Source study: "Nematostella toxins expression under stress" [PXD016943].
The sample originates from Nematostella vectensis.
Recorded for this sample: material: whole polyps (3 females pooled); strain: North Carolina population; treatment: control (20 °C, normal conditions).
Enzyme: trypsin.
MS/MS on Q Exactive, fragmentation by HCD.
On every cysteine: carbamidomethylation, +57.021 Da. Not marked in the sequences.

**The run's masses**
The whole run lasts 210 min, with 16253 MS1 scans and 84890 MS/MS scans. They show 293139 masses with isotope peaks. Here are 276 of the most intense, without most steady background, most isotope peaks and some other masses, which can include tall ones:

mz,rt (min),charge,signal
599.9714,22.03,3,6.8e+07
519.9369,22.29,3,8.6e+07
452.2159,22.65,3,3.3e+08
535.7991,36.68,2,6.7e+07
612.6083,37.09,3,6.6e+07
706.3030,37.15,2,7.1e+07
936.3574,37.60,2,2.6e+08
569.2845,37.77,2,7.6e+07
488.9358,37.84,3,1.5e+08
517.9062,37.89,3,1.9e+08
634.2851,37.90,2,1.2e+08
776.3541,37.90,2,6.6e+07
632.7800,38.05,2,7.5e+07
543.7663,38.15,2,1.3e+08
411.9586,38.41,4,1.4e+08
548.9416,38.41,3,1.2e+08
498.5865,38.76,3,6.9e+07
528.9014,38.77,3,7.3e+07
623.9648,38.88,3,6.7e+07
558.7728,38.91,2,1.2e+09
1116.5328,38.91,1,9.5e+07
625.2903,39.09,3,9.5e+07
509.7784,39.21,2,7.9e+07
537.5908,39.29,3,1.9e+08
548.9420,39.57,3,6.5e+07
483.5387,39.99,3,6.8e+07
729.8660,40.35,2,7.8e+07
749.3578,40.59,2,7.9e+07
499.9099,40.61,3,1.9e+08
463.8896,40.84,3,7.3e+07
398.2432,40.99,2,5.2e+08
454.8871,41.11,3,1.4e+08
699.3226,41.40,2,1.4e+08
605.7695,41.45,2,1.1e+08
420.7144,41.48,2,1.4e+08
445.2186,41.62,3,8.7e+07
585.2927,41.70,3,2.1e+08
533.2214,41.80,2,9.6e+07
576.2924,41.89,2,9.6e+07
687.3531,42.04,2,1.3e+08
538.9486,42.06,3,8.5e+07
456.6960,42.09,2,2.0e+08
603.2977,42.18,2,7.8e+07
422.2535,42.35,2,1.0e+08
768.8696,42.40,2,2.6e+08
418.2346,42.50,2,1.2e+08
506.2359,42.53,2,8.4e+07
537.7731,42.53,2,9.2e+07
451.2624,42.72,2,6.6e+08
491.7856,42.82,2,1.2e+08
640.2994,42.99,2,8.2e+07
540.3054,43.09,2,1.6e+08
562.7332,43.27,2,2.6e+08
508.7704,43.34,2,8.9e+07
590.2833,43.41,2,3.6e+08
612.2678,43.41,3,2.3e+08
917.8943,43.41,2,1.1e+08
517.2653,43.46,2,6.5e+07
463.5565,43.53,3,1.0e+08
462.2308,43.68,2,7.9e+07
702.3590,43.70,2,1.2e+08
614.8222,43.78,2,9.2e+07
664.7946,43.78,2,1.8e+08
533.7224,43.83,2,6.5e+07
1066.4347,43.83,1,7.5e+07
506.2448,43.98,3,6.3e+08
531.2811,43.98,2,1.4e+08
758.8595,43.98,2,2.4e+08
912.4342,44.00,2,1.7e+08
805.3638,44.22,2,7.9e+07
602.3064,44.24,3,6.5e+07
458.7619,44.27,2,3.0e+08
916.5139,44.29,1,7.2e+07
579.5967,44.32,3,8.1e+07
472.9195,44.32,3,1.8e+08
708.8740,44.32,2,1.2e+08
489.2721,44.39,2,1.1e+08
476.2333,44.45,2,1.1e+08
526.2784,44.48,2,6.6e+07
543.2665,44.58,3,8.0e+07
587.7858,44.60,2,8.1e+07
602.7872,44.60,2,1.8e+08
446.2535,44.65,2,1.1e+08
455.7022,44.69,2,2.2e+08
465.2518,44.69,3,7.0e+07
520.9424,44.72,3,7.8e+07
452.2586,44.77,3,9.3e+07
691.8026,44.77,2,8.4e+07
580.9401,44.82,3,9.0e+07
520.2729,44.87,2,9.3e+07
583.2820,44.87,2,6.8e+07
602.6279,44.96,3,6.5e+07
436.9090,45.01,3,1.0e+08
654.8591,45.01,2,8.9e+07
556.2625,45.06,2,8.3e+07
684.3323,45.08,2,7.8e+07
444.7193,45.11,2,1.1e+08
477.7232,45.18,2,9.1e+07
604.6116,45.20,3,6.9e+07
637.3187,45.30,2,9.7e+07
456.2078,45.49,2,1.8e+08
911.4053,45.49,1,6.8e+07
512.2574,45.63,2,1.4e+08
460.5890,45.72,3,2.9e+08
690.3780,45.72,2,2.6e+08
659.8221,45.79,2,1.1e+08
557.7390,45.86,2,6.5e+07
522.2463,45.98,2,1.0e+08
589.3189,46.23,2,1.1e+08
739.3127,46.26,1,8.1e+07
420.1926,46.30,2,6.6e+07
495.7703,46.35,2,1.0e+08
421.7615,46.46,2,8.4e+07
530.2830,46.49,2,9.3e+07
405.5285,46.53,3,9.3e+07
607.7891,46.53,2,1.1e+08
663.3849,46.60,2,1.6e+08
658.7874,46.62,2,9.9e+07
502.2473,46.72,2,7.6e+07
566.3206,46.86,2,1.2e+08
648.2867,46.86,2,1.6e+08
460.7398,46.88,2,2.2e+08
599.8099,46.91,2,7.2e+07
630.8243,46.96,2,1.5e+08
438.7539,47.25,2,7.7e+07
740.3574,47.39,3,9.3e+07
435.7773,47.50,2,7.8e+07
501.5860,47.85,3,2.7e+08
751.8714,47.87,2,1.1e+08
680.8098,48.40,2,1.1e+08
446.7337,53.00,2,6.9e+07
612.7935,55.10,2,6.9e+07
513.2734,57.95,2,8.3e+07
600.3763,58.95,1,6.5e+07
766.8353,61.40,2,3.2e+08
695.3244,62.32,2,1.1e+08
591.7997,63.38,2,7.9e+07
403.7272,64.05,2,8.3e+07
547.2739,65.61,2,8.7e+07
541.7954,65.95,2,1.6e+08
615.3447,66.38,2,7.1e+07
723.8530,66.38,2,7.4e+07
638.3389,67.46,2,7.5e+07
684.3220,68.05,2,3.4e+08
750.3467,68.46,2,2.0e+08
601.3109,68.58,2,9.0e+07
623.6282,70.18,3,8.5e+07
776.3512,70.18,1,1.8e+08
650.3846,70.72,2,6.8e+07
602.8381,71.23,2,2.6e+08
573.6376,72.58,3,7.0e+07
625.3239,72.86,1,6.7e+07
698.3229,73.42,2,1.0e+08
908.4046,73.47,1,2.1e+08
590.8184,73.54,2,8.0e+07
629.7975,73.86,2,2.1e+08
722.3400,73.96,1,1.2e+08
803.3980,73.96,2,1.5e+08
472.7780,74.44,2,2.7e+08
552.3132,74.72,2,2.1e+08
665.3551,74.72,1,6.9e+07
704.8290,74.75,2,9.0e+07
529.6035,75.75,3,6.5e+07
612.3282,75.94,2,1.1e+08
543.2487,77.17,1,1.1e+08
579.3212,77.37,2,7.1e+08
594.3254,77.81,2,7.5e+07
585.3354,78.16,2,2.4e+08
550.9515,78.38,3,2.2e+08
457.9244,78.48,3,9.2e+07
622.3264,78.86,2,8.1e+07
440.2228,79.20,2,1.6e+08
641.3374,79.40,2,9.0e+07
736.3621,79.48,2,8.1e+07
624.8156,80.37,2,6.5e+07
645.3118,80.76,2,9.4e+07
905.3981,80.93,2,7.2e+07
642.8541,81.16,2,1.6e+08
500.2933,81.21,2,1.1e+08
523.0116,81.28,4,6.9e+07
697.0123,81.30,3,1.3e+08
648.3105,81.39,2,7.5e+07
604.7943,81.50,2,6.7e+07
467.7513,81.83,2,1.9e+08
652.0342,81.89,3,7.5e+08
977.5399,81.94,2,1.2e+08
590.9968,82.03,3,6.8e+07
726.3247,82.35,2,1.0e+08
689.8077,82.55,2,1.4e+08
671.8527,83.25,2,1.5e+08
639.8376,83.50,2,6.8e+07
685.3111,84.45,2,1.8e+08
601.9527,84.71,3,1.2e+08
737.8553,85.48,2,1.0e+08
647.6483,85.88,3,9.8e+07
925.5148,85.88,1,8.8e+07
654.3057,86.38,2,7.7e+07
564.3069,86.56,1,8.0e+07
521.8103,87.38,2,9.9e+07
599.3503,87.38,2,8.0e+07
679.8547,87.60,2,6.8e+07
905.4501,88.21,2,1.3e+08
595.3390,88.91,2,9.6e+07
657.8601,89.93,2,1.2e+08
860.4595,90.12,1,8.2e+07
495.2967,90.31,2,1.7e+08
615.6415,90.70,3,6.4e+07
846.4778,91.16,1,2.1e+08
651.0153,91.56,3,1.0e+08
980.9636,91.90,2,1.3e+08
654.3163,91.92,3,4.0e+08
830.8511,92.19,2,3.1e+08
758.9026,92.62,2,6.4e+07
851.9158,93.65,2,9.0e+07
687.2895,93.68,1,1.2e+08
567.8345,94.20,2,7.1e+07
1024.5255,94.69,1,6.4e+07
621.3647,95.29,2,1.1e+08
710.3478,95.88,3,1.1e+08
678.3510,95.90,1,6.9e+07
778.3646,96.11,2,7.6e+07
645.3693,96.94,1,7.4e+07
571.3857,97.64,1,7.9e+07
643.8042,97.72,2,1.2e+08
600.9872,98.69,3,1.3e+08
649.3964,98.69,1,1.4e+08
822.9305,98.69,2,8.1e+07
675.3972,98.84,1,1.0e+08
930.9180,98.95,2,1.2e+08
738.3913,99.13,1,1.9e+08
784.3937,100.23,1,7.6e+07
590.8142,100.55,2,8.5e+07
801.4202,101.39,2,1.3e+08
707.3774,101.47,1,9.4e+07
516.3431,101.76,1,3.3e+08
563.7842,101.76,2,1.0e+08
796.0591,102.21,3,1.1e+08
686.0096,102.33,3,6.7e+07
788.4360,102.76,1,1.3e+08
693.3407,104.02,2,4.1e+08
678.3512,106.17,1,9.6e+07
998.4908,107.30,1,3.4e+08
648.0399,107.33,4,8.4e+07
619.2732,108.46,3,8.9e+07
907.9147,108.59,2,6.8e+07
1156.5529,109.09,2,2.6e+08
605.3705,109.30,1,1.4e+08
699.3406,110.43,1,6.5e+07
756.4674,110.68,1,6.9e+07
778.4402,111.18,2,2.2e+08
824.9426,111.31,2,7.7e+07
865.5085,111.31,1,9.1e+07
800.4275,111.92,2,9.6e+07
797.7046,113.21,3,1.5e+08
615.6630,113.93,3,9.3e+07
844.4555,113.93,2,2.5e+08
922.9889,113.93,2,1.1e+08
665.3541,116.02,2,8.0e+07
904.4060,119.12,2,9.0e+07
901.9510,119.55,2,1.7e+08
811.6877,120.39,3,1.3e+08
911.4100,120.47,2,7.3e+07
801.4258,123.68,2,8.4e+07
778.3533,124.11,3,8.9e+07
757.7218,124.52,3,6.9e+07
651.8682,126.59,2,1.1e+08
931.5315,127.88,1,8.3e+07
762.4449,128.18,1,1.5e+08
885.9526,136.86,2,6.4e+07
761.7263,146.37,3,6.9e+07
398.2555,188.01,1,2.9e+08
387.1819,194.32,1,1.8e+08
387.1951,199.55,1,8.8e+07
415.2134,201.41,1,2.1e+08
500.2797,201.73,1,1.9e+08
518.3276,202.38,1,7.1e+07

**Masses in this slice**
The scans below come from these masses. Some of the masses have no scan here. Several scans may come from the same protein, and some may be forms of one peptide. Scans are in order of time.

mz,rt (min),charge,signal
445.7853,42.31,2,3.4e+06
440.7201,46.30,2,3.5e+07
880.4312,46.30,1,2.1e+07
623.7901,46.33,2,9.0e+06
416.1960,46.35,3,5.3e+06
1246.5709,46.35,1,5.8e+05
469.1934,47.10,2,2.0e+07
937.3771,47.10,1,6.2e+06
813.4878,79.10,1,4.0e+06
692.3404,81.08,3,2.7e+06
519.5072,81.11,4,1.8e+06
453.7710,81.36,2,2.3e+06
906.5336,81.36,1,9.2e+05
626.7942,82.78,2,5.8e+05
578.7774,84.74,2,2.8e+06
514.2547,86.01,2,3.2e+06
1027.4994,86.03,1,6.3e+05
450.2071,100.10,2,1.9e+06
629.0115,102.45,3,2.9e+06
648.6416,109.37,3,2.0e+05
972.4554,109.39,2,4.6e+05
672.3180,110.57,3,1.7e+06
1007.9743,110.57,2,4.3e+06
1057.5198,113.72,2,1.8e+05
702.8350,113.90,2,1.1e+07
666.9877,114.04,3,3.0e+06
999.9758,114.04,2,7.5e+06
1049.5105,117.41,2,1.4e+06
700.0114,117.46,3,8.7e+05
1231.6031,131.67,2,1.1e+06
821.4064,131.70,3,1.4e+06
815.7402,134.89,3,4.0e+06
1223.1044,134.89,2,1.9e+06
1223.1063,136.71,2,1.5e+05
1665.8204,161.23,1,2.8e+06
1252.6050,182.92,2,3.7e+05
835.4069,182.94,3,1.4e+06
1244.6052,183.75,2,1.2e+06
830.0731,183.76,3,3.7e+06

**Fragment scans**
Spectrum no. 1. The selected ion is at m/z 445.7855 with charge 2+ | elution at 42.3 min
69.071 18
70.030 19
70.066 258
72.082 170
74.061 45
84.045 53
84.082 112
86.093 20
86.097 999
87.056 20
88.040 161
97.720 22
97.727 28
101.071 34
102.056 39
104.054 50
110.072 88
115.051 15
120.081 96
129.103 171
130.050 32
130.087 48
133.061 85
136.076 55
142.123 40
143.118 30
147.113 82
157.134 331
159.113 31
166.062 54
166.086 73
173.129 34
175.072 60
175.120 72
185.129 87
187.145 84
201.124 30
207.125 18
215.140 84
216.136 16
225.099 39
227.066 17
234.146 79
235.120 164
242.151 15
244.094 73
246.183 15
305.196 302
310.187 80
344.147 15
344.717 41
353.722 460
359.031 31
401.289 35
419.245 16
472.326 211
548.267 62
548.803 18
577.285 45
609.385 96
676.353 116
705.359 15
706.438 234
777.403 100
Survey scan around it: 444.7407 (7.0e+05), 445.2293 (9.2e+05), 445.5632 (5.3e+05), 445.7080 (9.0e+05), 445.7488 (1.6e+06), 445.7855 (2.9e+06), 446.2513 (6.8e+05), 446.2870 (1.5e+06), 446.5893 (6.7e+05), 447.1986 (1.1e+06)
Peptide candidates: {"ALPHAIIR": 0.45, "ALPHAILR": 0.45}
Protein: Actin (NEMVEDRAFT_v1g169611, A7SEB1)
Fragment matches for the first candidate:
- imm P, 70.066
- imm L/I, 86.097
- imm H, 110.072
- a(2)+, 157.134
- y(1)+, 175.120
- b(2)+, 185.129
- internal PH-CO, 207.125
- internal PH, 235.120
- y(5)++, 305.196
- y(6)++, 353.722
- y(3)+, 401.289
- b(4)+, 419.245
- y(4)+, 472.326
- y(5)+, 609.385
- y(6)+, 706.438

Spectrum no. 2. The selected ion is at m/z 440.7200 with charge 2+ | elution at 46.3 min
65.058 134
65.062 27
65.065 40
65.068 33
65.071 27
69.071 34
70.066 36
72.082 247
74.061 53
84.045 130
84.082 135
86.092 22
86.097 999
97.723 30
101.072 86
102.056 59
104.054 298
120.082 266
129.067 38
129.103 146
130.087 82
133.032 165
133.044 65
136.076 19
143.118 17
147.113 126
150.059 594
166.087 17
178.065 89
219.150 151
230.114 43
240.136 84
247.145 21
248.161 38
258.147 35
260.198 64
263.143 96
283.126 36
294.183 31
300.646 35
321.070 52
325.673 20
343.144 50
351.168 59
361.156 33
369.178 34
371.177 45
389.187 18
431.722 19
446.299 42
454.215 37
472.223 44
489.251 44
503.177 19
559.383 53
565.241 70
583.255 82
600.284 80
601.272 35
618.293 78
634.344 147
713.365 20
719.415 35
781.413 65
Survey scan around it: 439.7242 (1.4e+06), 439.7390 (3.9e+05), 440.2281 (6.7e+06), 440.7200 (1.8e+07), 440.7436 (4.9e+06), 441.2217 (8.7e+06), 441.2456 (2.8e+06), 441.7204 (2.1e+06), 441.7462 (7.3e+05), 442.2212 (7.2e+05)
Peptide candidates: {"EKMTQIM": 0.90}
Protein: Actin (NEMVEDRAFT_v1g169611, A7SEB1)
Fragment matches:
- imm T, 74.061
- imm E-H2O, 84.045
- imm K-NH3, 84.082
- imm L/I, 86.097
- imm Q, 101.072
- a(1)+, 102.056
- imm M, 104.054
- y(1)+, 150.059
- internal TQ, 230.114
- b(2)-H2O+, 240.136
- b(2)+, 258.147
- y(2)+, 263.143
- b(5)-H2O++, 300.646
- internal MTQ-H2O, 343.144
- internal MTQ, 361.156
- b(3)-H2O+, 371.177
- b(3)+, 389.187
- b(4)-H2O+, 472.223
- internal KMTQ, 489.251
- b(5)-H2O+, 600.284
- b(5)-NH3+, 601.272
- b(5)+, 618.293
- b(6)-H2O+, 713.365

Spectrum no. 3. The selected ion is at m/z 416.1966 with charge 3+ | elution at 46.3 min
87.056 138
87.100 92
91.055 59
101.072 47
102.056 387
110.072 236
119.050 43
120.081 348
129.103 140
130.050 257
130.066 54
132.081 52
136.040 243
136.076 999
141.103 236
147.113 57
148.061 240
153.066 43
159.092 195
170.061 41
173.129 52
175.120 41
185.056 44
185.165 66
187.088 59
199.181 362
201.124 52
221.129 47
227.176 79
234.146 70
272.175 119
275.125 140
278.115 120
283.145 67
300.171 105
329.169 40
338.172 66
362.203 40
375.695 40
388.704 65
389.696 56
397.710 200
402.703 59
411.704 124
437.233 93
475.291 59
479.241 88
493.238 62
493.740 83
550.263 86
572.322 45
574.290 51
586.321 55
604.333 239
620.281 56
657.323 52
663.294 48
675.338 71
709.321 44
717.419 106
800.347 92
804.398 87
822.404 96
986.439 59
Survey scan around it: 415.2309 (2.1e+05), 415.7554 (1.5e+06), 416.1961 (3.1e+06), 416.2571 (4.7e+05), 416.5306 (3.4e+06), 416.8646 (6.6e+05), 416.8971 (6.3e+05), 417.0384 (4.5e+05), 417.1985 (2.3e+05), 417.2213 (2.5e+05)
Peptide candidates: {"IWHHTFYNE": 0.99}
Protein: Actin (NEMVEDRAFT_v1g169611, A7SEB1)
Fragment matches:
- imm N, 87.056
- imm E, 102.056
- imm H, 110.072
- imm F, 120.081
- y(1)-H2O+, 130.050
- imm Y, 136.076
- y(1)+, 148.061
- imm W, 159.092
- a(2)+, 272.175
- internal HH, 275.125
- internal YN, 278.115
- b(2)+, 300.171
- b(5)-H2O++, 329.169
- b(5)++, 338.172
- b(6)-H2O++, 402.703
- b(6)++, 411.704
- b(3)+, 437.233
- b(7)++, 493.238
- b(8)++, 550.263
- b(4)+, 574.290
- b(5)-H2O+, 657.323
- b(5)+, 675.338
- b(6)-H2O+, 804.398
- b(6)+, 822.404

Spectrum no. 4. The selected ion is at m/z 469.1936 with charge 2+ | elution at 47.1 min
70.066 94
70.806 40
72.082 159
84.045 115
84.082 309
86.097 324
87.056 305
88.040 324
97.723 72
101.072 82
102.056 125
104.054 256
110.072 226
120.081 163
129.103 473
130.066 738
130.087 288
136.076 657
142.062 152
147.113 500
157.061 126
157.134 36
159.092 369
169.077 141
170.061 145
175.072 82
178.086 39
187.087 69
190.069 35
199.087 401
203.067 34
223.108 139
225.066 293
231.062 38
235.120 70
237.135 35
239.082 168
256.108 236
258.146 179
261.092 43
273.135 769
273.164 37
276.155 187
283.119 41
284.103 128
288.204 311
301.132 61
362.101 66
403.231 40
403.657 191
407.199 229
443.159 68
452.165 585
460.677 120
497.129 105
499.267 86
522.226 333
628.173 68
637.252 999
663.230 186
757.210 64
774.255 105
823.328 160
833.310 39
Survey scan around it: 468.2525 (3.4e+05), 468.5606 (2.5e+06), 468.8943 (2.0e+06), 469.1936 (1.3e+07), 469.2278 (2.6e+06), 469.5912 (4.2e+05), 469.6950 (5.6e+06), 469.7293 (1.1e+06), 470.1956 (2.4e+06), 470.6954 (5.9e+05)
Peptide candidates: {"NWDDMEK": 0.99}
Protein: Actin (NEMVEDRAFT_v1g169611, A7SEB1)
Fragment matches:
- imm E-H2O, 84.045
- imm K-NH3, 84.082
- a(1)+, 87.056
- imm D, 88.040
- imm E, 102.056
- imm M, 104.054
- y(1)-H2O+, 129.103
- y(1)-NH3+, 130.087
- y(1)+, 147.113
- imm W, 159.092
- y(2)-H2O+, 258.146
- a(2)+, 273.135
- y(2)+, 276.155
- b(2)-H2O+, 283.119
- b(2)-NH3+, 284.103
- b(2)+, 301.132
- internal DDM, 362.101
- y(6)-NH3++, 403.657
- y(3)+, 407.199
- p-NH3++, 460.677
- y(4)+, 522.226
- y(5)+, 637.252
- b(6)-NH3+, 774.255
- y(6)+, 823.328

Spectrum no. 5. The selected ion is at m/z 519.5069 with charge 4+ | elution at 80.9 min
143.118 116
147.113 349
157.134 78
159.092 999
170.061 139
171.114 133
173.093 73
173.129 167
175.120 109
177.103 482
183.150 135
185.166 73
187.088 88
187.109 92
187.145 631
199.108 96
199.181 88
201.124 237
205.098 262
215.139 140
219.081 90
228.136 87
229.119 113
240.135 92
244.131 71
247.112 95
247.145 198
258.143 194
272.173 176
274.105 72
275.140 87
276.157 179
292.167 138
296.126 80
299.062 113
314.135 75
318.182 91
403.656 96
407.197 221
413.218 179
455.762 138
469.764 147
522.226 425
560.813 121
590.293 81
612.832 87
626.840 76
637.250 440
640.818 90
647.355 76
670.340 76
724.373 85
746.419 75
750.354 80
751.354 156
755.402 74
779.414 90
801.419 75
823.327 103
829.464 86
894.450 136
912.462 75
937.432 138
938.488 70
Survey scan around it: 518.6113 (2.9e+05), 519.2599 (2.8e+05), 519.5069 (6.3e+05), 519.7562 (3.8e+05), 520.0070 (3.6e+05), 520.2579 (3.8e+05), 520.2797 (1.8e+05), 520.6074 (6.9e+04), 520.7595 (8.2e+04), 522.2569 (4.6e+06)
Relative to scan 4, the neutral mass is about 1137.63 Da heavier. Shared peaks include that scan's y(1)+, y(2)+, y(3)+, y(4)+, y(5)+ and y(6)+.
Peptide candidates: {"KYPIEHGIVTNWDDMEK": 0.99}
Protein: Actin (NEMVEDRAFT_v1g169611, A7SEB1)
Fragment matches:
- y(1)+, 147.113
- imm W, 159.092
- y(2)-H2O+, 258.143
- b(2)-NH3+, 275.140
- y(2)+, 276.157
- b(2)+, 292.167
- y(6)-NH3++, 403.656
- y(3)+, 407.197
- b(7)++, 413.218
- b(8)++, 469.764
- y(4)+, 522.226
- b(10)-H2O++, 560.813
- b(11)++, 626.840
- y(5)+, 637.250
- internal PIEHGI, 647.355
- y(6)+, 823.327

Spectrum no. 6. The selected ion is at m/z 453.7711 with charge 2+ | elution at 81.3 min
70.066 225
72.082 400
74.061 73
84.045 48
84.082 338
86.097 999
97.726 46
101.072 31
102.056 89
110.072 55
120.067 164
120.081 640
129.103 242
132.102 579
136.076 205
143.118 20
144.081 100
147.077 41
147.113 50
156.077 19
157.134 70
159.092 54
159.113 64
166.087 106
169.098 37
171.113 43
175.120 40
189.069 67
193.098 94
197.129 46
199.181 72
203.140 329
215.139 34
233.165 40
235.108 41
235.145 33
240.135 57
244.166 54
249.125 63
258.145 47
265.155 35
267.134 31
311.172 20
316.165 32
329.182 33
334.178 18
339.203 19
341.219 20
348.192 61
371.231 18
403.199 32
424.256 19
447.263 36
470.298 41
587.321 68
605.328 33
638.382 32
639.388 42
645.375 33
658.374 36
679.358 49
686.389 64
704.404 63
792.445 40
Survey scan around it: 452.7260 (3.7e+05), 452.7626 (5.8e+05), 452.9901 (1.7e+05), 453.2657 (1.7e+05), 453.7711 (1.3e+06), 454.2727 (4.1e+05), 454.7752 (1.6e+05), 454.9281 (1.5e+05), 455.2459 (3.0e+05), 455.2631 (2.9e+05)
Peptide candidates: {"EKLAYVAL": 0.95}
Protein: Actin (NEMVEDRAFT_v1g169611, A7SEB1)
Fragment matches:
- imm V, 72.082
- imm E-H2O, 84.045
- imm K-NH3, 84.082
- imm L/I, 86.097
- a(1)+, 102.056
- y(1)+, 132.102
- imm Y, 136.076
- internal VA-CO, 143.118
- internal VA, 171.113
- y(2)+, 203.140
- internal AY, 235.108
- b(2)-H2O+, 240.135
- b(2)+, 258.145
- internal AYV, 334.178
- internal LAY, 348.192
- b(3)+, 371.231
- b(4)-H2O+, 424.256
- y(4)-H2O+, 447.263
- b(5)-H2O+, 587.321
- b(5)+, 605.328
- b(6)-H2O+, 686.389
- b(6)+, 704.404

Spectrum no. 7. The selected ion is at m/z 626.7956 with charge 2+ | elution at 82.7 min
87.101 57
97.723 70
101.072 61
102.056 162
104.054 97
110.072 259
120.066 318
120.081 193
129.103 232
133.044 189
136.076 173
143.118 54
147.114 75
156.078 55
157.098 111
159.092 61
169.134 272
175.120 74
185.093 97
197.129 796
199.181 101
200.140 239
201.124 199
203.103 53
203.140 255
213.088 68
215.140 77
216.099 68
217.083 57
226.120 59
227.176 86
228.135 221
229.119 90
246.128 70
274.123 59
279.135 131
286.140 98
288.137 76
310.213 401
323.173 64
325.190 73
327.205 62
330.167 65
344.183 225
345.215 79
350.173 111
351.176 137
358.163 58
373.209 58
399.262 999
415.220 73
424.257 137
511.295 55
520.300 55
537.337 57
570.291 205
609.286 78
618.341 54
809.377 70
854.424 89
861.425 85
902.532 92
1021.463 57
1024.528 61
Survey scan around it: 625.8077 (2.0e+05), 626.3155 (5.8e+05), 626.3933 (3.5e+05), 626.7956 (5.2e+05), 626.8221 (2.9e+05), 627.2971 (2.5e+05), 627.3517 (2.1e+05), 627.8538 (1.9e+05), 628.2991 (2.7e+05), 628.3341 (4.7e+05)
Peptide candidates: {"TTGIVMDSGDGVT": 0.70, "anything else": 0.30}
Protein: Actin (NEMVEDRAFT_v1g169611, A7SEB1), if the peptide is right
Fragment matches:
- y(1)-H2O+, 102.056
- imm M, 104.054
- y(1)+, 120.066
- b(2)-H2O+, 185.093
- y(2)-H2O+, 201.124
- b(2)+, 203.103
- a(4)+, 345.215
- b(4)+, 373.209

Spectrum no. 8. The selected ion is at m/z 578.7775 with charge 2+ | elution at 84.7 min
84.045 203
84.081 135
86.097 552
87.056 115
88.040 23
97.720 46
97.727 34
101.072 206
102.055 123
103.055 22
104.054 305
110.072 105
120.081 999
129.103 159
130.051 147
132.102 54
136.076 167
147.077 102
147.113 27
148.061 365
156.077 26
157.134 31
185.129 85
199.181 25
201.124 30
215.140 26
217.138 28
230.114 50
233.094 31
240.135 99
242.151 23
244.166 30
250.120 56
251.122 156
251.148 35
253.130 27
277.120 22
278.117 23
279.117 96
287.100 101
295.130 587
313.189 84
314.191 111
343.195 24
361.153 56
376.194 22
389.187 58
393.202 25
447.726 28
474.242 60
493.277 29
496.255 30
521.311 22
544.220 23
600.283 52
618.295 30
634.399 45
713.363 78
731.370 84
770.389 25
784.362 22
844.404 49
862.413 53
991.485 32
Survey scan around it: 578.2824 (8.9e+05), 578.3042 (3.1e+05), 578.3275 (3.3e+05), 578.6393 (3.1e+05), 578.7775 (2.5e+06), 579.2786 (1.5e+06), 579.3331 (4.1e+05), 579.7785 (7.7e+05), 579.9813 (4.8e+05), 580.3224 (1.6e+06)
Peptide candidates: {"EKMTQIMFE": 0.98}
Protein: Actin (NEMVEDRAFT_v1g169611, A7SEB1)
Fragment matches:
- imm E-H2O, 84.045
- imm K-NH3, 84.081
- imm L/I, 86.097
- imm Q, 101.072
- a(1)+, 102.055
- imm M, 104.054
- imm F, 120.081
- y(1)-H2O+, 130.051
- y(1)+, 148.061
- internal TQ, 230.114
- b(2)-H2O+, 240.135
- internal QI, 242.151
- internal MF-CO, 251.122
- y(2)-H2O+, 277.120
- internal MF, 279.117
- y(2)+, 295.130
- internal MTQ, 361.153
- b(3)+, 389.187
- internal MTQI, 474.242
- b(5)-H2O+, 600.283
- b(5)+, 618.295
- b(6)-H2O+, 713.363
- b(6)+, 731.370
- b(7)-H2O+, 844.404
- b(7)+, 862.413
- b(8)-H2O+, 991.485

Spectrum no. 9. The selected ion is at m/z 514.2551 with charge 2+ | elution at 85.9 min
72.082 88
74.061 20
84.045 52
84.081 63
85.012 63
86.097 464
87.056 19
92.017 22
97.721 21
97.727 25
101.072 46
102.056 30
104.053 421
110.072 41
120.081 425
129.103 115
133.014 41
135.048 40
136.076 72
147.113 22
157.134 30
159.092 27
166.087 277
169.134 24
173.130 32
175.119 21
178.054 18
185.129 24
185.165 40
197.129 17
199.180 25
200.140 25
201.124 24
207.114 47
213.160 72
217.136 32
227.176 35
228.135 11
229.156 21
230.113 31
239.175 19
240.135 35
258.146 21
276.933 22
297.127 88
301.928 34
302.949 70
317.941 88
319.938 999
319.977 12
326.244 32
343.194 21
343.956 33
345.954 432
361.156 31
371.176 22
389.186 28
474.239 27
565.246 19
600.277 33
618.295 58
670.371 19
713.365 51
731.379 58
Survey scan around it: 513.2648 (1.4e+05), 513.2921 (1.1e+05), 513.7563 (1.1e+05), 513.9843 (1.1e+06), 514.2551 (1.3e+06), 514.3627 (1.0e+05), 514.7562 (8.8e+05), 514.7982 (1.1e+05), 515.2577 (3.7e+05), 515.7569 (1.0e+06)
Against scan 8, the neutral mass is about 129.04 Da lighter. Shared peaks include that scan's b(3)+, b(5)+ and b(6)+. Shifted by that mass: scan 8's y(2)+ to 166.087 (y(1)+ here).
Peptide candidates: {"EKMTQIMF": 0.95}
Protein: Actin (NEMVEDRAFT_v1g169611, A7SEB1)
Fragment matches:
- imm T, 74.061
- imm E-H2O, 84.045
- imm K-NH3, 84.081
- imm L/I, 86.097
- imm Q, 101.072
- a(1)+, 102.056
- imm M, 104.053
- imm F, 120.081
- y(1)+, 166.087
- b(2)-H2O+, 240.135
- b(2)+, 258.146
- y(2)+, 297.127
- internal MTQ, 361.156
- b(3)-H2O+, 371.176
- b(3)+, 389.186
- internal MTQI, 474.239
- b(5)-H2O+, 600.277
- b(5)+, 618.295
- b(6)-H2O+, 713.365
- b(6)+, 731.379

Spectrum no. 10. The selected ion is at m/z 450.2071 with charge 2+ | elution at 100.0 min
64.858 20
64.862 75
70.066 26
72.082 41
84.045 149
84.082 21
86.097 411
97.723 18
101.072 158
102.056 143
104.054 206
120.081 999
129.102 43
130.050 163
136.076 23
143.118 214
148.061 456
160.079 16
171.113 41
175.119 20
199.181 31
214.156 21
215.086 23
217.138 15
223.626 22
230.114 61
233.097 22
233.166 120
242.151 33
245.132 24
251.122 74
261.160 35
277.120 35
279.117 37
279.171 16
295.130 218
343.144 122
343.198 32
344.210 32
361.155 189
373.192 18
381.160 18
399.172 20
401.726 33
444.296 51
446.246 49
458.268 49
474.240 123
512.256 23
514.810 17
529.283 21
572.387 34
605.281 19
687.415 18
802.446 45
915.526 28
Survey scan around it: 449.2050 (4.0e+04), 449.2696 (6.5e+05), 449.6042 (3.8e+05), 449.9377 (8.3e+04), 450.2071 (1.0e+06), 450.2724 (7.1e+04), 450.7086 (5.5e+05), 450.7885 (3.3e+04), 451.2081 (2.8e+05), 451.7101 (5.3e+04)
Against scan 8, this peptide measures about 257.14 Da lighter. Recurring here: that scan's y(1)+ and y(2)+. Shifted by that mass: scan 8's b(5)+ to 361.155 (b(3)+ here), b(6)+ to 474.240 (b(4)+ here), b(7)+ to 605.281 (b(5)+ here).
Peptide candidates: {"MTQIMFE": 0.95}
Protein: Actin (NEMVEDRAFT_v1g169611, A7SEB1)
Fragment matches:
- imm E-H2O, 84.045
- imm L/I, 86.097
- imm Q, 101.072
- imm E, 102.056
- imm M, 104.054
- imm F, 120.081
- y(1)-H2O+, 130.050
- y(1)+, 148.061
- internal QI-CO, 214.156
- b(2)-H2O+, 215.086
- internal IM-CO, 217.138
- internal TQ, 230.114
- b(2)+, 233.097
- internal QI, 242.151
- internal IM, 245.132
- internal MF-CO, 251.122
- y(2)-H2O+, 277.120
- internal MF, 279.117
- y(2)+, 295.130
- b(3)-H2O+, 343.144
- internal TQI, 343.198
- b(3)+, 361.155
- internal QIM, 373.192
- a(4)+, 446.246
- b(4)+, 474.240
- b(5)+, 605.281

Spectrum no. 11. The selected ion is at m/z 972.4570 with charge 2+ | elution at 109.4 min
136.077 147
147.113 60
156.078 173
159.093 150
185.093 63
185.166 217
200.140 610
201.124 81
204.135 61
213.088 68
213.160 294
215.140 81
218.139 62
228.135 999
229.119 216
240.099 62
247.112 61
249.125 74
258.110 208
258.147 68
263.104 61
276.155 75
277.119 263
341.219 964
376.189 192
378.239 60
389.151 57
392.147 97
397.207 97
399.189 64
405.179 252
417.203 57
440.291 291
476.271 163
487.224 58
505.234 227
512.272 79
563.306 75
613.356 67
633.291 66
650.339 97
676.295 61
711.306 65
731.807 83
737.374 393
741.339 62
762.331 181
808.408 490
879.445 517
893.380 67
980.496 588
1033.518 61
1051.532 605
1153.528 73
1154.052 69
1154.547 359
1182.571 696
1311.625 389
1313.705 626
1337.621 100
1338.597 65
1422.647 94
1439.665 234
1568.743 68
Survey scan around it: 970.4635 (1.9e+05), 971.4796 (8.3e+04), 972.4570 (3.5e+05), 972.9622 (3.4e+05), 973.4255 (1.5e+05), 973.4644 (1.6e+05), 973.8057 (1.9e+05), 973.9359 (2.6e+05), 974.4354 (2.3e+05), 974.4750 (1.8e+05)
Peptide candidates: {"LDFEQEM(+15.99)ATAAASSSLEK": 0.99}
Protein: Actin (NEMVEDRAFT_v1g169611, A7SEB1)
Fragment matches:
- y(1)+, 147.113
- a(2)+, 201.124
- b(2)+, 229.119
- y(2)-H2O+, 258.147
- y(2)+, 276.155
- b(3)+, 376.189
- internal DFE, 392.147
- internal FEQ, 405.179
- y(4)+, 476.271
- b(4)-H2O+, 487.224
- b(4)+, 505.234
- y(5)+, 563.306
- b(5)+, 633.291
- y(6)+, 650.339
- b(6)+, 762.331
- y(12)+, 1182.571
- y(13)+, 1311.625
- y(14)-NH3+, 1422.647
- y(14)+, 1439.665

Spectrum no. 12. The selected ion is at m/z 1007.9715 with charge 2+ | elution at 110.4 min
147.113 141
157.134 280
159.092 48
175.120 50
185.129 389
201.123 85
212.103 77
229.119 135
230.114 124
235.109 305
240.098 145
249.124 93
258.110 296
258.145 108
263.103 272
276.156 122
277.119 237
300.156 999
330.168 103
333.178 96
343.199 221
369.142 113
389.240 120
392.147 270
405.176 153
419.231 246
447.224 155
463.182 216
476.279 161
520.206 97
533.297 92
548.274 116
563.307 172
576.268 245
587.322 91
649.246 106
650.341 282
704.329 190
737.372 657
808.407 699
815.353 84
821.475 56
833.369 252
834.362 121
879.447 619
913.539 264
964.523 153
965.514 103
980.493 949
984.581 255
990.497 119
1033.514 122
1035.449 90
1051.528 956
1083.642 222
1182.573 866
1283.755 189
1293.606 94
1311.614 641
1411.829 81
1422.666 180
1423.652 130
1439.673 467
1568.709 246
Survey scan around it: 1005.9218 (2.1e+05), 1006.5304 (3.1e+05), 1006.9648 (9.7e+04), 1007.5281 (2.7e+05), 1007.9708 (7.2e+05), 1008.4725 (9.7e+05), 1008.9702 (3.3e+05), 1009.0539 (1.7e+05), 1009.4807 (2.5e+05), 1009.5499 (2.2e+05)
Relative to scan 11, the neutral mass is about 71.03 Da heavier. The peaks in common include scan 11's y(1)+, y(2)+, y(4)+, y(5)+, y(6)+, y(12)+, y(13)+ and y(14)+. Shifted by that mass: that scan's b(2)+ to 300.156 (b(3)+ here), b(3)+ to 447.224 (b(4)+ here), b(4)+ to 576.268 (b(5)+ here), b(5)+ to 704.329 (b(6)+ here), b(6)+ to 833.369 (b(7)+ here).
Peptide candidates: {"ALDFEQEM(+15.99)ATAAASSSLEK": 0.99}
Protein: Actin (NEMVEDRAFT_v1g169611, A7SEB1)
Fragment matches:
- y(1)+, 147.113
- a(2)+, 157.134
- b(2)+, 185.129
- internal AAS-H2O, 212.103
- internal AAS, 230.114
- y(2)-H2O+, 258.145
- y(2)+, 276.156
- b(3)+, 300.156
- internal SLE, 330.168
- y(3)+, 389.240
- internal DFE, 392.147
- internal FEQ, 405.176
- a(4)+, 419.231
- b(4)+, 447.224
- y(4)+, 476.279
- internal DFEQ, 520.206
- a(5)+, 548.274
- y(5)+, 563.307
- b(5)+, 576.268
- y(6)+, 650.341
- b(6)+, 704.329
- b(7)-H2O+, 815.353
- b(7)+, 833.369
- y(12)+, 1182.573
- y(13)-H2O+, 1293.606
- y(13)+, 1311.614
- y(14)+, 1439.673
- y(15)+, 1568.709

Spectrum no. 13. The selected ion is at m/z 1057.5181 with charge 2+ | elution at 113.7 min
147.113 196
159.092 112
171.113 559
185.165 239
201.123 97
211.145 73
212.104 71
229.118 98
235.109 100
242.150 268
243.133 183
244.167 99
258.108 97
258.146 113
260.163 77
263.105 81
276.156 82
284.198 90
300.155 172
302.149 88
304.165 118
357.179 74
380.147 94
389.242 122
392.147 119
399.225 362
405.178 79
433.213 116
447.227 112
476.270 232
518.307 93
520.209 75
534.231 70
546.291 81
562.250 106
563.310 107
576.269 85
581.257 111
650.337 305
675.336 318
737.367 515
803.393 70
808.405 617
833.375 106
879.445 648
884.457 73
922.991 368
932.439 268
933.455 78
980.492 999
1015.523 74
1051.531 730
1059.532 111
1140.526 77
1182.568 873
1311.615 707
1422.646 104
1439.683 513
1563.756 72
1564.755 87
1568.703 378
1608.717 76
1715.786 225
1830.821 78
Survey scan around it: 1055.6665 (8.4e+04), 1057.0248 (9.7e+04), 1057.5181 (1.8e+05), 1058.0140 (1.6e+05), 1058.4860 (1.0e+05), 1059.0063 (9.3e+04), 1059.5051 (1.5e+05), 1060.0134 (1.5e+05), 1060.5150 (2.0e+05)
Against scan 12, this peptide measures about 99.09 Da heavier. Recurring here: scan 12's y(3)+, y(4)+, y(5)+, y(6)+, y(12)+, y(13)+, y(14)+ and y(15)+.
Peptide candidates: {"VALDFEQEM(+15.99)ATAAASSSLEK": 0.90}
Protein: Actin (NEMVEDRAFT_v1g169611, A7SEB1)
Fragment matches:
- y(1)+, 147.113
- b(2)+, 171.113
- internal SL, 201.123
- internal LD, 229.118
- internal DF-CO, 235.109
- internal LE, 243.133
- internal EQ, 258.108
- y(2)-H2O+, 258.146
- internal DF, 263.105
- y(2)+, 276.156
- b(3)+, 284.198
- internal ALD, 300.155
- y(3)+, 389.242
- internal DFE, 392.147
- b(4)+, 399.225
- internal FEQ, 405.178
- internal ALDF, 447.227
- y(4)+, 476.270
- internal DFEQ, 520.209
- b(5)+, 546.291
- y(5)+, 563.310
- y(6)+, 650.337
- b(6)+, 675.336
- b(7)+, 803.393
- b(8)+, 932.439
- y(12)+, 1182.568
- y(13)+, 1311.615
- y(14)-NH3+, 1422.646
- y(14)+, 1439.683
- y(15)+, 1568.703
- y(16)+, 1715.786
- y(17)+, 1830.821

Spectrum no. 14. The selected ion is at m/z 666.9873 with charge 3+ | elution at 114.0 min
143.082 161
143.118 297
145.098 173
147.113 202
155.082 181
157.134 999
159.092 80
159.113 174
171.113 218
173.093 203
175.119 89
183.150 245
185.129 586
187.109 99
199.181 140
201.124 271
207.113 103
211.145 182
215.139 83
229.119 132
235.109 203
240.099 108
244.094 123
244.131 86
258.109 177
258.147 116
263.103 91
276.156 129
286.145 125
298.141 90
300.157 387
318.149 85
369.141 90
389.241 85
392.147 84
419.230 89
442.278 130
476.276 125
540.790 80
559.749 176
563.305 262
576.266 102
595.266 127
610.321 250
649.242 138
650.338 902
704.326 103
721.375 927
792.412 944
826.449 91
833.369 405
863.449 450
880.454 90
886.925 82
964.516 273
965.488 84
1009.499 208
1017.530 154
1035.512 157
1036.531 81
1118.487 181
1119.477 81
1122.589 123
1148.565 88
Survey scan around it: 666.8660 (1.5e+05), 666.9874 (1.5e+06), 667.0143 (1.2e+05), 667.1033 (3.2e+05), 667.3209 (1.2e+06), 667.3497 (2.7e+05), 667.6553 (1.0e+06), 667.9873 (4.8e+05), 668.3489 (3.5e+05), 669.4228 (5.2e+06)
Against scan 12, this peptide measures about 15.99 Da lighter. Shared peaks include that scan's b(6)+, b(7)+, y(1)+, y(2)+, y(3)+, y(4)+, y(5)+ and y(6)+.
Peptide candidates: {"ALDFEQEMATAAASSSLEK": 0.99}
Protein: Actin (NEMVEDRAFT_v1g169611, A7SEB1)
Fragment matches:
- internal AA, 143.082
- internal AT-CO, 145.098
- y(1)+, 147.113
- internal AT-H2O, 155.082
- a(2)+, 157.134
- internal AT, 173.093
- b(2)+, 185.129
- internal SL, 201.124
- internal LD, 229.119
- internal DF-CO, 235.109
- internal EQ-H2O, 240.099
- internal ATA, 244.131
- internal EQ, 258.109
- y(2)-H2O+, 258.147
- internal DF, 263.103
- y(2)+, 276.156
- b(3)+, 300.157
- y(3)+, 389.241
- internal DFE, 392.147
- y(4)+, 476.276
- y(5)+, 563.305
- b(5)+, 576.266
- y(6)+, 650.338
- b(6)+, 704.326
- y(7)+, 721.375
- y(8)+, 792.412
- b(7)+, 833.369
- y(9)+, 863.449
- y(11)-H2O+, 1017.530
- b(10)-H2O+, 1118.487
- b(10)-NH3+, 1119.477
- y(12)-H2O+, 1148.565

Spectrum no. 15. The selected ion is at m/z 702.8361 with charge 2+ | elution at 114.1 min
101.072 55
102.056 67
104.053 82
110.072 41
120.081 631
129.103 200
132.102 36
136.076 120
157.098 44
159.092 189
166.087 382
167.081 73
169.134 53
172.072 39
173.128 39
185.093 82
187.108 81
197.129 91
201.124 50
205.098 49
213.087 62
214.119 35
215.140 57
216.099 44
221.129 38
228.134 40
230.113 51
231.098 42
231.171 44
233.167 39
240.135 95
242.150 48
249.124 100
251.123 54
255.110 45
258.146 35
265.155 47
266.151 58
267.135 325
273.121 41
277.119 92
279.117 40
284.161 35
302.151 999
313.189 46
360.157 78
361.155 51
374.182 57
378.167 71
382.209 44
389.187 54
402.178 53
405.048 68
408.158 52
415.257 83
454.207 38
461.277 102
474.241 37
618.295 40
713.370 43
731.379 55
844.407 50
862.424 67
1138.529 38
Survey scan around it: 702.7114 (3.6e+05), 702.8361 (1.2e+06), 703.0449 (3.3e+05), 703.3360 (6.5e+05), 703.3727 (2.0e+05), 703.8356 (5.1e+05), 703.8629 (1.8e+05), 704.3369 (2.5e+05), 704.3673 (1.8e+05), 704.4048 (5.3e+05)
Compared with scan 8, this peptide measures about 248.12 Da heavier. Recurring here: that scan's b(3)+, b(5)+, b(6)+ and b(7)+.
Peptide candidates: {"EKMTQIMFETF": 0.99}
Protein: Actin (NEMVEDRAFT_v1g169611, A7SEB1)
Fragment matches:
- imm Q, 101.072
- a(1)+, 102.056
- imm M, 104.053
- imm F, 120.081
- y(1)+, 166.087
- b(2)-H2O+, 240.135
- y(2)-H2O+, 249.124
- b(2)+, 258.146
- y(2)+, 267.135
- internal MTQ, 361.155
- y(3)-H2O+, 378.167
- b(3)+, 389.187
- internal MFE, 408.158
- internal MTQI, 474.241
- b(5)+, 618.295
- b(6)-H2O+, 713.370
- b(6)+, 731.379
- b(7)-H2O+, 844.407
- b(7)+, 862.424
- b(9)+, 1138.529

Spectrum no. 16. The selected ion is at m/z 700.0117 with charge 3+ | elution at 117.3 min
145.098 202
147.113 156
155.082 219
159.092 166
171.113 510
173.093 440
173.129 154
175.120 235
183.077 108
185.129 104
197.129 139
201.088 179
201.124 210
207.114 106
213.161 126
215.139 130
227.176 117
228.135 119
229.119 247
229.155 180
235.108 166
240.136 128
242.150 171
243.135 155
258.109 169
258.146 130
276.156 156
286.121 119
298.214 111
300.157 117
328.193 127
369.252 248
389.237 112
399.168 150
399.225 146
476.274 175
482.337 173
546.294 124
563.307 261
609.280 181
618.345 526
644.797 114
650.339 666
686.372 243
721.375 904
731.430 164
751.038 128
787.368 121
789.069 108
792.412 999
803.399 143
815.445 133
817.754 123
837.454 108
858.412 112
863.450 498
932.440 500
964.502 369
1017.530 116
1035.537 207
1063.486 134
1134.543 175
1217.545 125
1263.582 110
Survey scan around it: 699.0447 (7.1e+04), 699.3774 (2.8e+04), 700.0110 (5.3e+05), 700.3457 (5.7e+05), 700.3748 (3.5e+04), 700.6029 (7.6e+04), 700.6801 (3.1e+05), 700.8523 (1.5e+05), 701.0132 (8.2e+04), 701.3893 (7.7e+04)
Against scan 13, this peptide measures about 16.01 Da lighter. Recurring here: that scan's b(7)+, b(8)+, y(1)+, y(2)+, y(3)+, y(4)+, y(5)+ and y(6)+.
Peptide candidates: {"VALDFEQEMATAAASSSLEK": 0.99}
Protein: Actin (NEMVEDRAFT_v1g169611, A7SEB1)
Fragment matches:
- internal AT-CO, 145.098
- y(1)+, 147.113
- internal AT-H2O, 155.082
- b(2)+, 171.113
- internal AT, 173.093
- internal SL-CO, 173.129
- internal AL, 185.129
- internal SL, 201.124
- internal LE-CO, 215.139
- internal LD, 229.119
- internal LE, 243.135
- internal EQ, 258.109
- y(2)-H2O+, 258.146
- y(2)+, 276.156
- internal ALD, 300.157
- y(3)+, 389.237
- b(4)+, 399.225
- y(4)+, 476.274
- b(5)+, 546.294
- y(5)+, 563.307
- y(6)+, 650.339
- y(7)+, 721.375
- y(8)+, 792.412
- b(7)+, 803.399
- y(9)+, 863.450
- b(8)+, 932.440
- y(10)+, 964.502
- y(11)-H2O+, 1017.530
- y(11)+, 1035.537
- b(9)+, 1063.486
- b(11)-H2O+, 1217.545

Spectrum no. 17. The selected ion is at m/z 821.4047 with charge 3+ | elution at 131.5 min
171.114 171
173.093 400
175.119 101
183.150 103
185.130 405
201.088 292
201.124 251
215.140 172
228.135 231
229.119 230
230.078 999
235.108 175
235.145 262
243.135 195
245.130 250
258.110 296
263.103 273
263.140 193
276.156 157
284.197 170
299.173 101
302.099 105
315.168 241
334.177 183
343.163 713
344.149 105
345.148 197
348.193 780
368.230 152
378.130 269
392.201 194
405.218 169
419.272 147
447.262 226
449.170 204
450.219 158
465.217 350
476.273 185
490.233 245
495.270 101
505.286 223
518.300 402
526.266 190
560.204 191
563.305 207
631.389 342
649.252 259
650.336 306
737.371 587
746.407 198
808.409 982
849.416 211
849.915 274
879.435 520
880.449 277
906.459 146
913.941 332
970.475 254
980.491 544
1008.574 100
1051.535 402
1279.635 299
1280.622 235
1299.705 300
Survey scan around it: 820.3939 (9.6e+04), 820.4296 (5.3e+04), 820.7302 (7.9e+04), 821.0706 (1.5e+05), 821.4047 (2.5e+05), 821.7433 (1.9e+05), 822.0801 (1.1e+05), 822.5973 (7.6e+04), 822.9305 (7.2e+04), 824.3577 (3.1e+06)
Peptide candidates: {"LAYVALDFEQEM(+15.99)ATAAASSSLEK selected as M+1": 0.98}
Protein: Actin (NEMVEDRAFT_v1g169611, A7SEB1)
Fragment matches:
- b(2)+, 185.130
- y(2)+, 276.156
- b(3)+, 348.193
- b(4)+, 447.262
- y(4)+, 476.273
- b(5)+, 518.300
- y(5)+, 563.305
- b(6)+, 631.389
- y(6)+, 650.336
- b(7)+, 746.407
- b(11)+, 1279.635

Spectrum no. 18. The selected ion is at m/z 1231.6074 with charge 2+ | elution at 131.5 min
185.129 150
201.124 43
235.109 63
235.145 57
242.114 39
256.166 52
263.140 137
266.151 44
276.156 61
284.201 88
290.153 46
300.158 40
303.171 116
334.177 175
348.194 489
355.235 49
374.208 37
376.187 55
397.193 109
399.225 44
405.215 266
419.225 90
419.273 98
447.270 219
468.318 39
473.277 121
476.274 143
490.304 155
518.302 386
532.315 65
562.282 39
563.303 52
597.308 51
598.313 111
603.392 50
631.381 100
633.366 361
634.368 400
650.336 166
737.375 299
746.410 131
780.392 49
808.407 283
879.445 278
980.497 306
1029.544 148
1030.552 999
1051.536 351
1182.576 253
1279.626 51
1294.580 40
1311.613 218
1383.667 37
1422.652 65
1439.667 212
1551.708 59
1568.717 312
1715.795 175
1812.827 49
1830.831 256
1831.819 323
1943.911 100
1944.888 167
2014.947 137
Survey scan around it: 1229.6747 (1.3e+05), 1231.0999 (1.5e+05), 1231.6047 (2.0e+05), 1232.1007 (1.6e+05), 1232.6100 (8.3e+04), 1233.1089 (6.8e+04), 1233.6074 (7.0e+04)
Peptide candidates: {"LAYVALDFEQEM(+15.99)ATAAASSSLEK selected as M+1": 0.99}
Protein: Actin (NEMVEDRAFT_v1g169611, A7SEB1)
Fragment matches:
- b(2)+, 185.129
- y(2)+, 276.156
- internal ALD, 300.158
- internal AYV, 334.177
- b(3)+, 348.194
- internal LDF, 376.187
- internal VALD, 399.225
- internal AYVA, 405.215
- y(4)+, 476.274
- a(5)+, 490.304
- b(5)+, 518.302
- y(5)+, 563.303
- a(6)+, 603.392
- b(6)+, 631.381
- y(6)+, 650.336
- b(7)+, 746.410
- y(12)+, 1182.576
- b(11)+, 1279.626
- y(13)-NH3+, 1294.580
- y(13)+, 1311.613
- y(14)-NH3+, 1422.652
- y(14)+, 1439.667
- y(15)-NH3+, 1551.708
- y(15)+, 1568.717
- y(16)+, 1715.795
- y(17)-H2O+, 1812.827
- y(17)+, 1830.831
- y(17)+ isotope, 1831.819
- y(18)+, 1943.911
- y(19)+, 2014.947

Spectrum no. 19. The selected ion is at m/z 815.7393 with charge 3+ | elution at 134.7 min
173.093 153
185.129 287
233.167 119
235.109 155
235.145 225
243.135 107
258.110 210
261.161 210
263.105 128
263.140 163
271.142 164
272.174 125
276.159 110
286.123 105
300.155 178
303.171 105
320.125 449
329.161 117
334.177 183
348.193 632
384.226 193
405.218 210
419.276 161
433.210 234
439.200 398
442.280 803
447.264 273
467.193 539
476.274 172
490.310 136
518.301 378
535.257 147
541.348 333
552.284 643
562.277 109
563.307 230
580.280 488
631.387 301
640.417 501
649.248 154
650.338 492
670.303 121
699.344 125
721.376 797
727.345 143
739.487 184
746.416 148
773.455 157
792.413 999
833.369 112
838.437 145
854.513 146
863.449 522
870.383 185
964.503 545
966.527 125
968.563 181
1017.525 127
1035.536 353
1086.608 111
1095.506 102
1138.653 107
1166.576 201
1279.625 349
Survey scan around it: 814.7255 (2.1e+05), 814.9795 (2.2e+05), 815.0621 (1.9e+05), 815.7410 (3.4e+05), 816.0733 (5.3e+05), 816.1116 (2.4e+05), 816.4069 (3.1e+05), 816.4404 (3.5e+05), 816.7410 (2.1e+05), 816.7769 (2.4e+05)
Compared with scan 16, the neutral mass is about 347.18 Da heavier. The peaks in common include scan 16's y(4)+, y(5)+, y(6)+, y(7)+, y(8)+, y(9)+, y(10)+ and y(11)+. Moved by the same mass: scan 16's b(2)+ to 518.301 (b(5)+ here), b(4)+ to 746.416 (b(7)+ here), b(8)+ to 1279.625 (b(11)+ here).
Peptide candidates: {"LAYVALDFEQEMATAAASSSLEK": 0.99}
Protein: Actin (NEMVEDRAFT_v1g169611, A7SEB1)
Fragment matches:
- internal AT, 173.093
- b(2)+, 185.129
- internal AY, 235.109
- internal YV-CO, 235.145
- internal LE, 243.135
- internal EQ, 258.110
- internal DF, 263.105
- internal YV, 263.140
- y(2)+, 276.159
- internal ALD, 300.155
- internal AYV, 334.177
- b(3)+, 348.193
- internal AYVA, 405.218
- b(4)+, 447.264
- y(4)+, 476.274
- b(5)+, 518.301
- y(5)+, 563.307
- b(6)+, 631.387
- y(6)+, 650.338
- y(7)+, 721.376
- b(7)+, 746.416
- y(8)+, 792.413
- y(9)+, 863.449
- y(10)+, 964.503
- y(11)-H2O+, 1017.525
- y(11)+, 1035.536
- y(12)+, 1166.576
- b(11)+, 1279.625

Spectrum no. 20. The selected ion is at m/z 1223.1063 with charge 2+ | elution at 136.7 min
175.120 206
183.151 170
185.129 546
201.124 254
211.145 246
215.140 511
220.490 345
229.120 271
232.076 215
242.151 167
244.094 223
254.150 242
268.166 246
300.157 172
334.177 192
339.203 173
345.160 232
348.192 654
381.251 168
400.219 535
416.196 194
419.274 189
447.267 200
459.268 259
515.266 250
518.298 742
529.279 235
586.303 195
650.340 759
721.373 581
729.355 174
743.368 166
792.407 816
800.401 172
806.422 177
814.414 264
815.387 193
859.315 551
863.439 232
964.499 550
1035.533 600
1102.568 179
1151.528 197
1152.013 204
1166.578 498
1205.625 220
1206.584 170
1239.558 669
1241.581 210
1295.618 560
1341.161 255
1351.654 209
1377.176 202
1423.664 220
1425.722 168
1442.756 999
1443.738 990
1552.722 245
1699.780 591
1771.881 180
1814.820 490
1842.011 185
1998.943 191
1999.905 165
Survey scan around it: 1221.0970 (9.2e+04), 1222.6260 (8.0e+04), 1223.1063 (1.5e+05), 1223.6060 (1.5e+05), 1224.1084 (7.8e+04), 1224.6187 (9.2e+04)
Same neutral mass as scan 19, in a different charge state, but 2 min later. Shared peaks include scan 19's b(5)+, y(6)+, y(7)+, y(8)+, y(9)+, y(10)+, y(11)+ and y(12)+.
Peptide candidates: {"LAYVALDFEQEMATAAASSSLEK": 0.99}
Protein: Actin (NEMVEDRAFT_v1g169611, A7SEB1)
Fragment matches:
- b(2)+, 185.129
- internal ALD, 300.157
- internal AYV, 334.177
- b(3)+, 348.192
- b(4)+, 447.267
- b(5)+, 518.298
- y(6)+, 650.340
- y(7)+, 721.373
- y(8)+, 792.407
- y(9)+, 863.439
- y(10)+, 964.499
- y(11)+, 1035.533
- y(12)+, 1166.578
- y(13)+, 1295.618
- y(14)+, 1423.664
- y(15)+, 1552.722
- y(16)+, 1699.780
- y(17)+, 1814.820
- y(19)+, 1998.943

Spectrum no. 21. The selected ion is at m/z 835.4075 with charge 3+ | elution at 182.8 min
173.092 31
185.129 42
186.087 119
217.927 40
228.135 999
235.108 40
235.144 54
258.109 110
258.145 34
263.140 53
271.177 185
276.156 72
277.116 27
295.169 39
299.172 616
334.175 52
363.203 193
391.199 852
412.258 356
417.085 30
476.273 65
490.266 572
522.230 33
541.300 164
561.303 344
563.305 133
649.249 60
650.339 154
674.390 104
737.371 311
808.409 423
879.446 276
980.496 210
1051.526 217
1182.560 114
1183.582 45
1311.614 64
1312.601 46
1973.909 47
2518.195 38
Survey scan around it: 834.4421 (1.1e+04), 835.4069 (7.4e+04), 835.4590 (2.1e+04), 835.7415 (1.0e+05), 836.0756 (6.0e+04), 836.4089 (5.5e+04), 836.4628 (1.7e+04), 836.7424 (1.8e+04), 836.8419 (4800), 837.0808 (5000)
Against scan 19, this peptide measures about 59.00 Da heavier. Recurring here: that scan's y(2)+, y(4)+, y(5)+ and y(6)+.
Peptide candidates: {"(+43.01)-LAYVALDFEQEM(+15.99)ATAAASSSLEK": 0.90}
Protein: Actin (NEMVEDRAFT_v1g169611, A7SEB1)
Fragment matches:
- internal AT, 173.092
- internal AL, 185.129
- b(2)+, 228.135
- internal AY, 235.108
- internal YV-CO, 235.144
- internal EQ, 258.109
- y(2)-H2O+, 258.145
- internal YV, 263.140
- y(2)+, 276.156
- internal AYV, 334.175
- a(3)+, 363.203
- b(3)+, 391.199
- y(4)+, 476.273
- b(4)+, 490.266
- b(5)+, 561.303
- y(5)+, 563.305
- y(6)+, 650.339
- b(6)+, 674.390
- y(12)+, 1182.560
- y(13)+, 1311.614

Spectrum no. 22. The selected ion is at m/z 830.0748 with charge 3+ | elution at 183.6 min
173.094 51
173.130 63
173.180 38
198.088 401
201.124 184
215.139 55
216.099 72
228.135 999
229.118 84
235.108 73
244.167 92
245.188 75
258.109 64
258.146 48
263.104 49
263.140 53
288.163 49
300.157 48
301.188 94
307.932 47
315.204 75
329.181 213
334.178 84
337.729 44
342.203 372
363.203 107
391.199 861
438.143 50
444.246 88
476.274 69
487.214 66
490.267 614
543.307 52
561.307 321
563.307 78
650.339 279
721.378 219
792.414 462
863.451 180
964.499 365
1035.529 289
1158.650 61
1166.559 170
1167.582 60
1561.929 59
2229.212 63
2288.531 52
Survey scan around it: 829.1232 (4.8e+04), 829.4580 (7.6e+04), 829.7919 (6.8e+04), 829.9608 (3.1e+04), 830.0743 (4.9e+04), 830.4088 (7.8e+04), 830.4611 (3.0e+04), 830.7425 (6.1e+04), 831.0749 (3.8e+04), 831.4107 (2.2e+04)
Relative to scan 21, the neutral mass is about 16.00 Da lighter. Recurring here: that scan's b(2)+, b(3)+, b(4)+, b(5)+, y(4)+, y(5)+ and y(6)+.
Peptide candidates: {"(+43.01)-LAYVALDFEQEMATAAASSSLEK": 0.90}
Protein: Actin (NEMVEDRAFT_v1g169611, A7SEB1)
Fragment matches:
- internal AT, 173.094
- internal SL-CO, 173.130
- internal SL, 201.124
- b(2)+, 228.135
- internal LD, 229.118
- internal AY, 235.108
- internal EQ, 258.109
- y(2)-H2O+, 258.146
- internal DF, 263.104
- internal YV, 263.140
- internal ALD, 300.157
- internal AYV, 334.178
- a(3)+, 363.203
- b(3)+, 391.199
- y(4)+, 476.274
- b(4)+, 490.267
- b(5)+, 561.307
- y(5)+, 563.307
- y(6)+, 650.339
- y(7)+, 721.378
- y(8)+, 792.414
- y(9)+, 863.451
- y(10)+, 964.499
- y(11)+, 1035.529

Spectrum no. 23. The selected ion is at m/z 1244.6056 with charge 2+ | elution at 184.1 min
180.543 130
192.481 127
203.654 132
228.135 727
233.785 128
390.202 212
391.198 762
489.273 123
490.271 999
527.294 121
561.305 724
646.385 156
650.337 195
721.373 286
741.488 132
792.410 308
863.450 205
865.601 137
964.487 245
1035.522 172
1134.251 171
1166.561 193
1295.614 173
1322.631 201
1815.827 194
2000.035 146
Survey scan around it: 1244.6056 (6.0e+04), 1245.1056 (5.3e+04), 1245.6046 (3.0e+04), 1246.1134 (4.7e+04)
Same neutral mass as scan 22, in a different charge state and at about the same time. Shared peaks include that scan's b(4)+, b(5)+, y(6)+, y(7)+, y(8)+, y(9)+, y(10)+ and y(11)+.
Peptide candidates: {"(+43.01)-LAYVALDFEQEMATAAASSSLEK": 0.90}
Protein: Actin (NEMVEDRAFT_v1g169611, A7SEB1)
Fragment matches:
- b(2)+, 228.135
- b(3)+, 391.198
- b(4)+, 490.271
- b(5)+, 561.305
- y(6)+, 650.337
- y(7)+, 721.373
- y(8)+, 792.410
- y(9)+, 863.450
- y(10)+, 964.487
- y(11)+, 1035.522
- y(12)+, 1166.561
- y(13)+, 1295.614
- b(11)+, 1322.631

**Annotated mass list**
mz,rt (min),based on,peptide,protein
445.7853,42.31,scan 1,ALPHAIIR (I or L uncertain),Actin (A7SEB1)
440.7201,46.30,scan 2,EKMTQIM,Actin (A7SEB1)
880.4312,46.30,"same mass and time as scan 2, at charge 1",EKMTQIM,Actin (A7SEB1)
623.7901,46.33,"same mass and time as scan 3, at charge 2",IWHHTFYNE,Actin (A7SEB1)
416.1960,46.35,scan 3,IWHHTFYNE,Actin (A7SEB1)
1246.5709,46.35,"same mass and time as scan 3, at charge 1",IWHHTFYNE,Actin (A7SEB1)
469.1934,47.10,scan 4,NWDDMEK,Actin (A7SEB1)
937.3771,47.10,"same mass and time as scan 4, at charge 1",NWDDMEK,Actin (A7SEB1)
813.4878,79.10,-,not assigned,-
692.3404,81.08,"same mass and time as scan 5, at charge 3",KYPIEHGIVTNWDDMEK,Actin (A7SEB1)
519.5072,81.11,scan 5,KYPIEHGIVTNWDDMEK,Actin (A7SEB1)
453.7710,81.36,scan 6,EKLAYVAL,Actin (A7SEB1)
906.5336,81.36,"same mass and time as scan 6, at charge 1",EKLAYVAL,Actin (A7SEB1)
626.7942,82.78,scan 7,TTGIVMDSGDGVT (uncertain),"Actin (A7SEB1), if the peptide is right"
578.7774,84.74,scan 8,EKMTQIMFE,Actin (A7SEB1)
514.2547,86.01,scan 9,EKMTQIMF,Actin (A7SEB1)
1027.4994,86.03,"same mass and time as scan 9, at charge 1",EKMTQIMF,Actin (A7SEB1)
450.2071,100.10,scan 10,MTQIMFE,Actin (A7SEB1)
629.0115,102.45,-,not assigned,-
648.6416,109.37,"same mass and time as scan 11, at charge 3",LDFEQEM(+15.99)ATAAASSSLEK,Actin (A7SEB1)
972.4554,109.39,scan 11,LDFEQEM(+15.99)ATAAASSSLEK,Actin (A7SEB1)
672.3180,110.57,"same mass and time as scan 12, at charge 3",ALDFEQEM(+15.99)ATAAASSSLEK,Actin (A7SEB1)
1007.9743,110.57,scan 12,ALDFEQEM(+15.99)ATAAASSSLEK,Actin (A7SEB1)
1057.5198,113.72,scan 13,VALDFEQEM(+15.99)ATAAASSSLEK,Actin (A7SEB1)
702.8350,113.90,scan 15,EKMTQIMFETF,Actin (A7SEB1)
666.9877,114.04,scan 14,ALDFEQEMATAAASSSLEK,Actin (A7SEB1)
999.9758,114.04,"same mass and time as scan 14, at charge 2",ALDFEQEMATAAASSSLEK,Actin (A7SEB1)
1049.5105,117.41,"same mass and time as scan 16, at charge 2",VALDFEQEMATAAASSSLEK,Actin (A7SEB1)
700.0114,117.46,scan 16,VALDFEQEMATAAASSSLEK,Actin (A7SEB1)
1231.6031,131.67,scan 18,LAYVALDFEQEM(+15.99)ATAAASSSLEK selected as M+1,Actin (A7SEB1)
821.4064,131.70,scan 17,LAYVALDFEQEM(+15.99)ATAAASSSLEK selected as M+1,Actin (A7SEB1)
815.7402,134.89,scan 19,LAYVALDFEQEMATAAASSSLEK,Actin (A7SEB1)
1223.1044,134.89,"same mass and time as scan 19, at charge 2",LAYVALDFEQEMATAAASSSLEK,Actin (A7SEB1)
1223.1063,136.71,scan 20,LAYVALDFEQEMATAAASSSLEK,Actin (A7SEB1)
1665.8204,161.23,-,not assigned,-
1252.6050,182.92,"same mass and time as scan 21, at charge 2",(+43.01)-LAYVALDFEQEM(+15.99)ATAAASSSLEK,Actin (A7SEB1)
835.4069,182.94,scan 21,(+43.01)-LAYVALDFEQEM(+15.99)ATAAASSSLEK,Actin (A7SEB1)
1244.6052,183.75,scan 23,(+43.01)-LAYVALDFEQEMATAAASSSLEK,Actin (A7SEB1)
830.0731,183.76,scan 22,(+43.01)-LAYVALDFEQEMATAAASSSLEK,Actin (A7SEB1)

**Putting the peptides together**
- Scans 1, 2, 3, 4, 5, 6, 8, 9, 10, 11, 12, 13, 14, 15, 16, 17, 18, 19, 20, 21, 22 and 23: 14 peptides of Actin (NEMVEDRAFT_v1g169611, A7SEB1). These scans cover residues 68-93, 117-127, 170-177 and 214-238 of its 375 residues. Scan 7 may belong here too.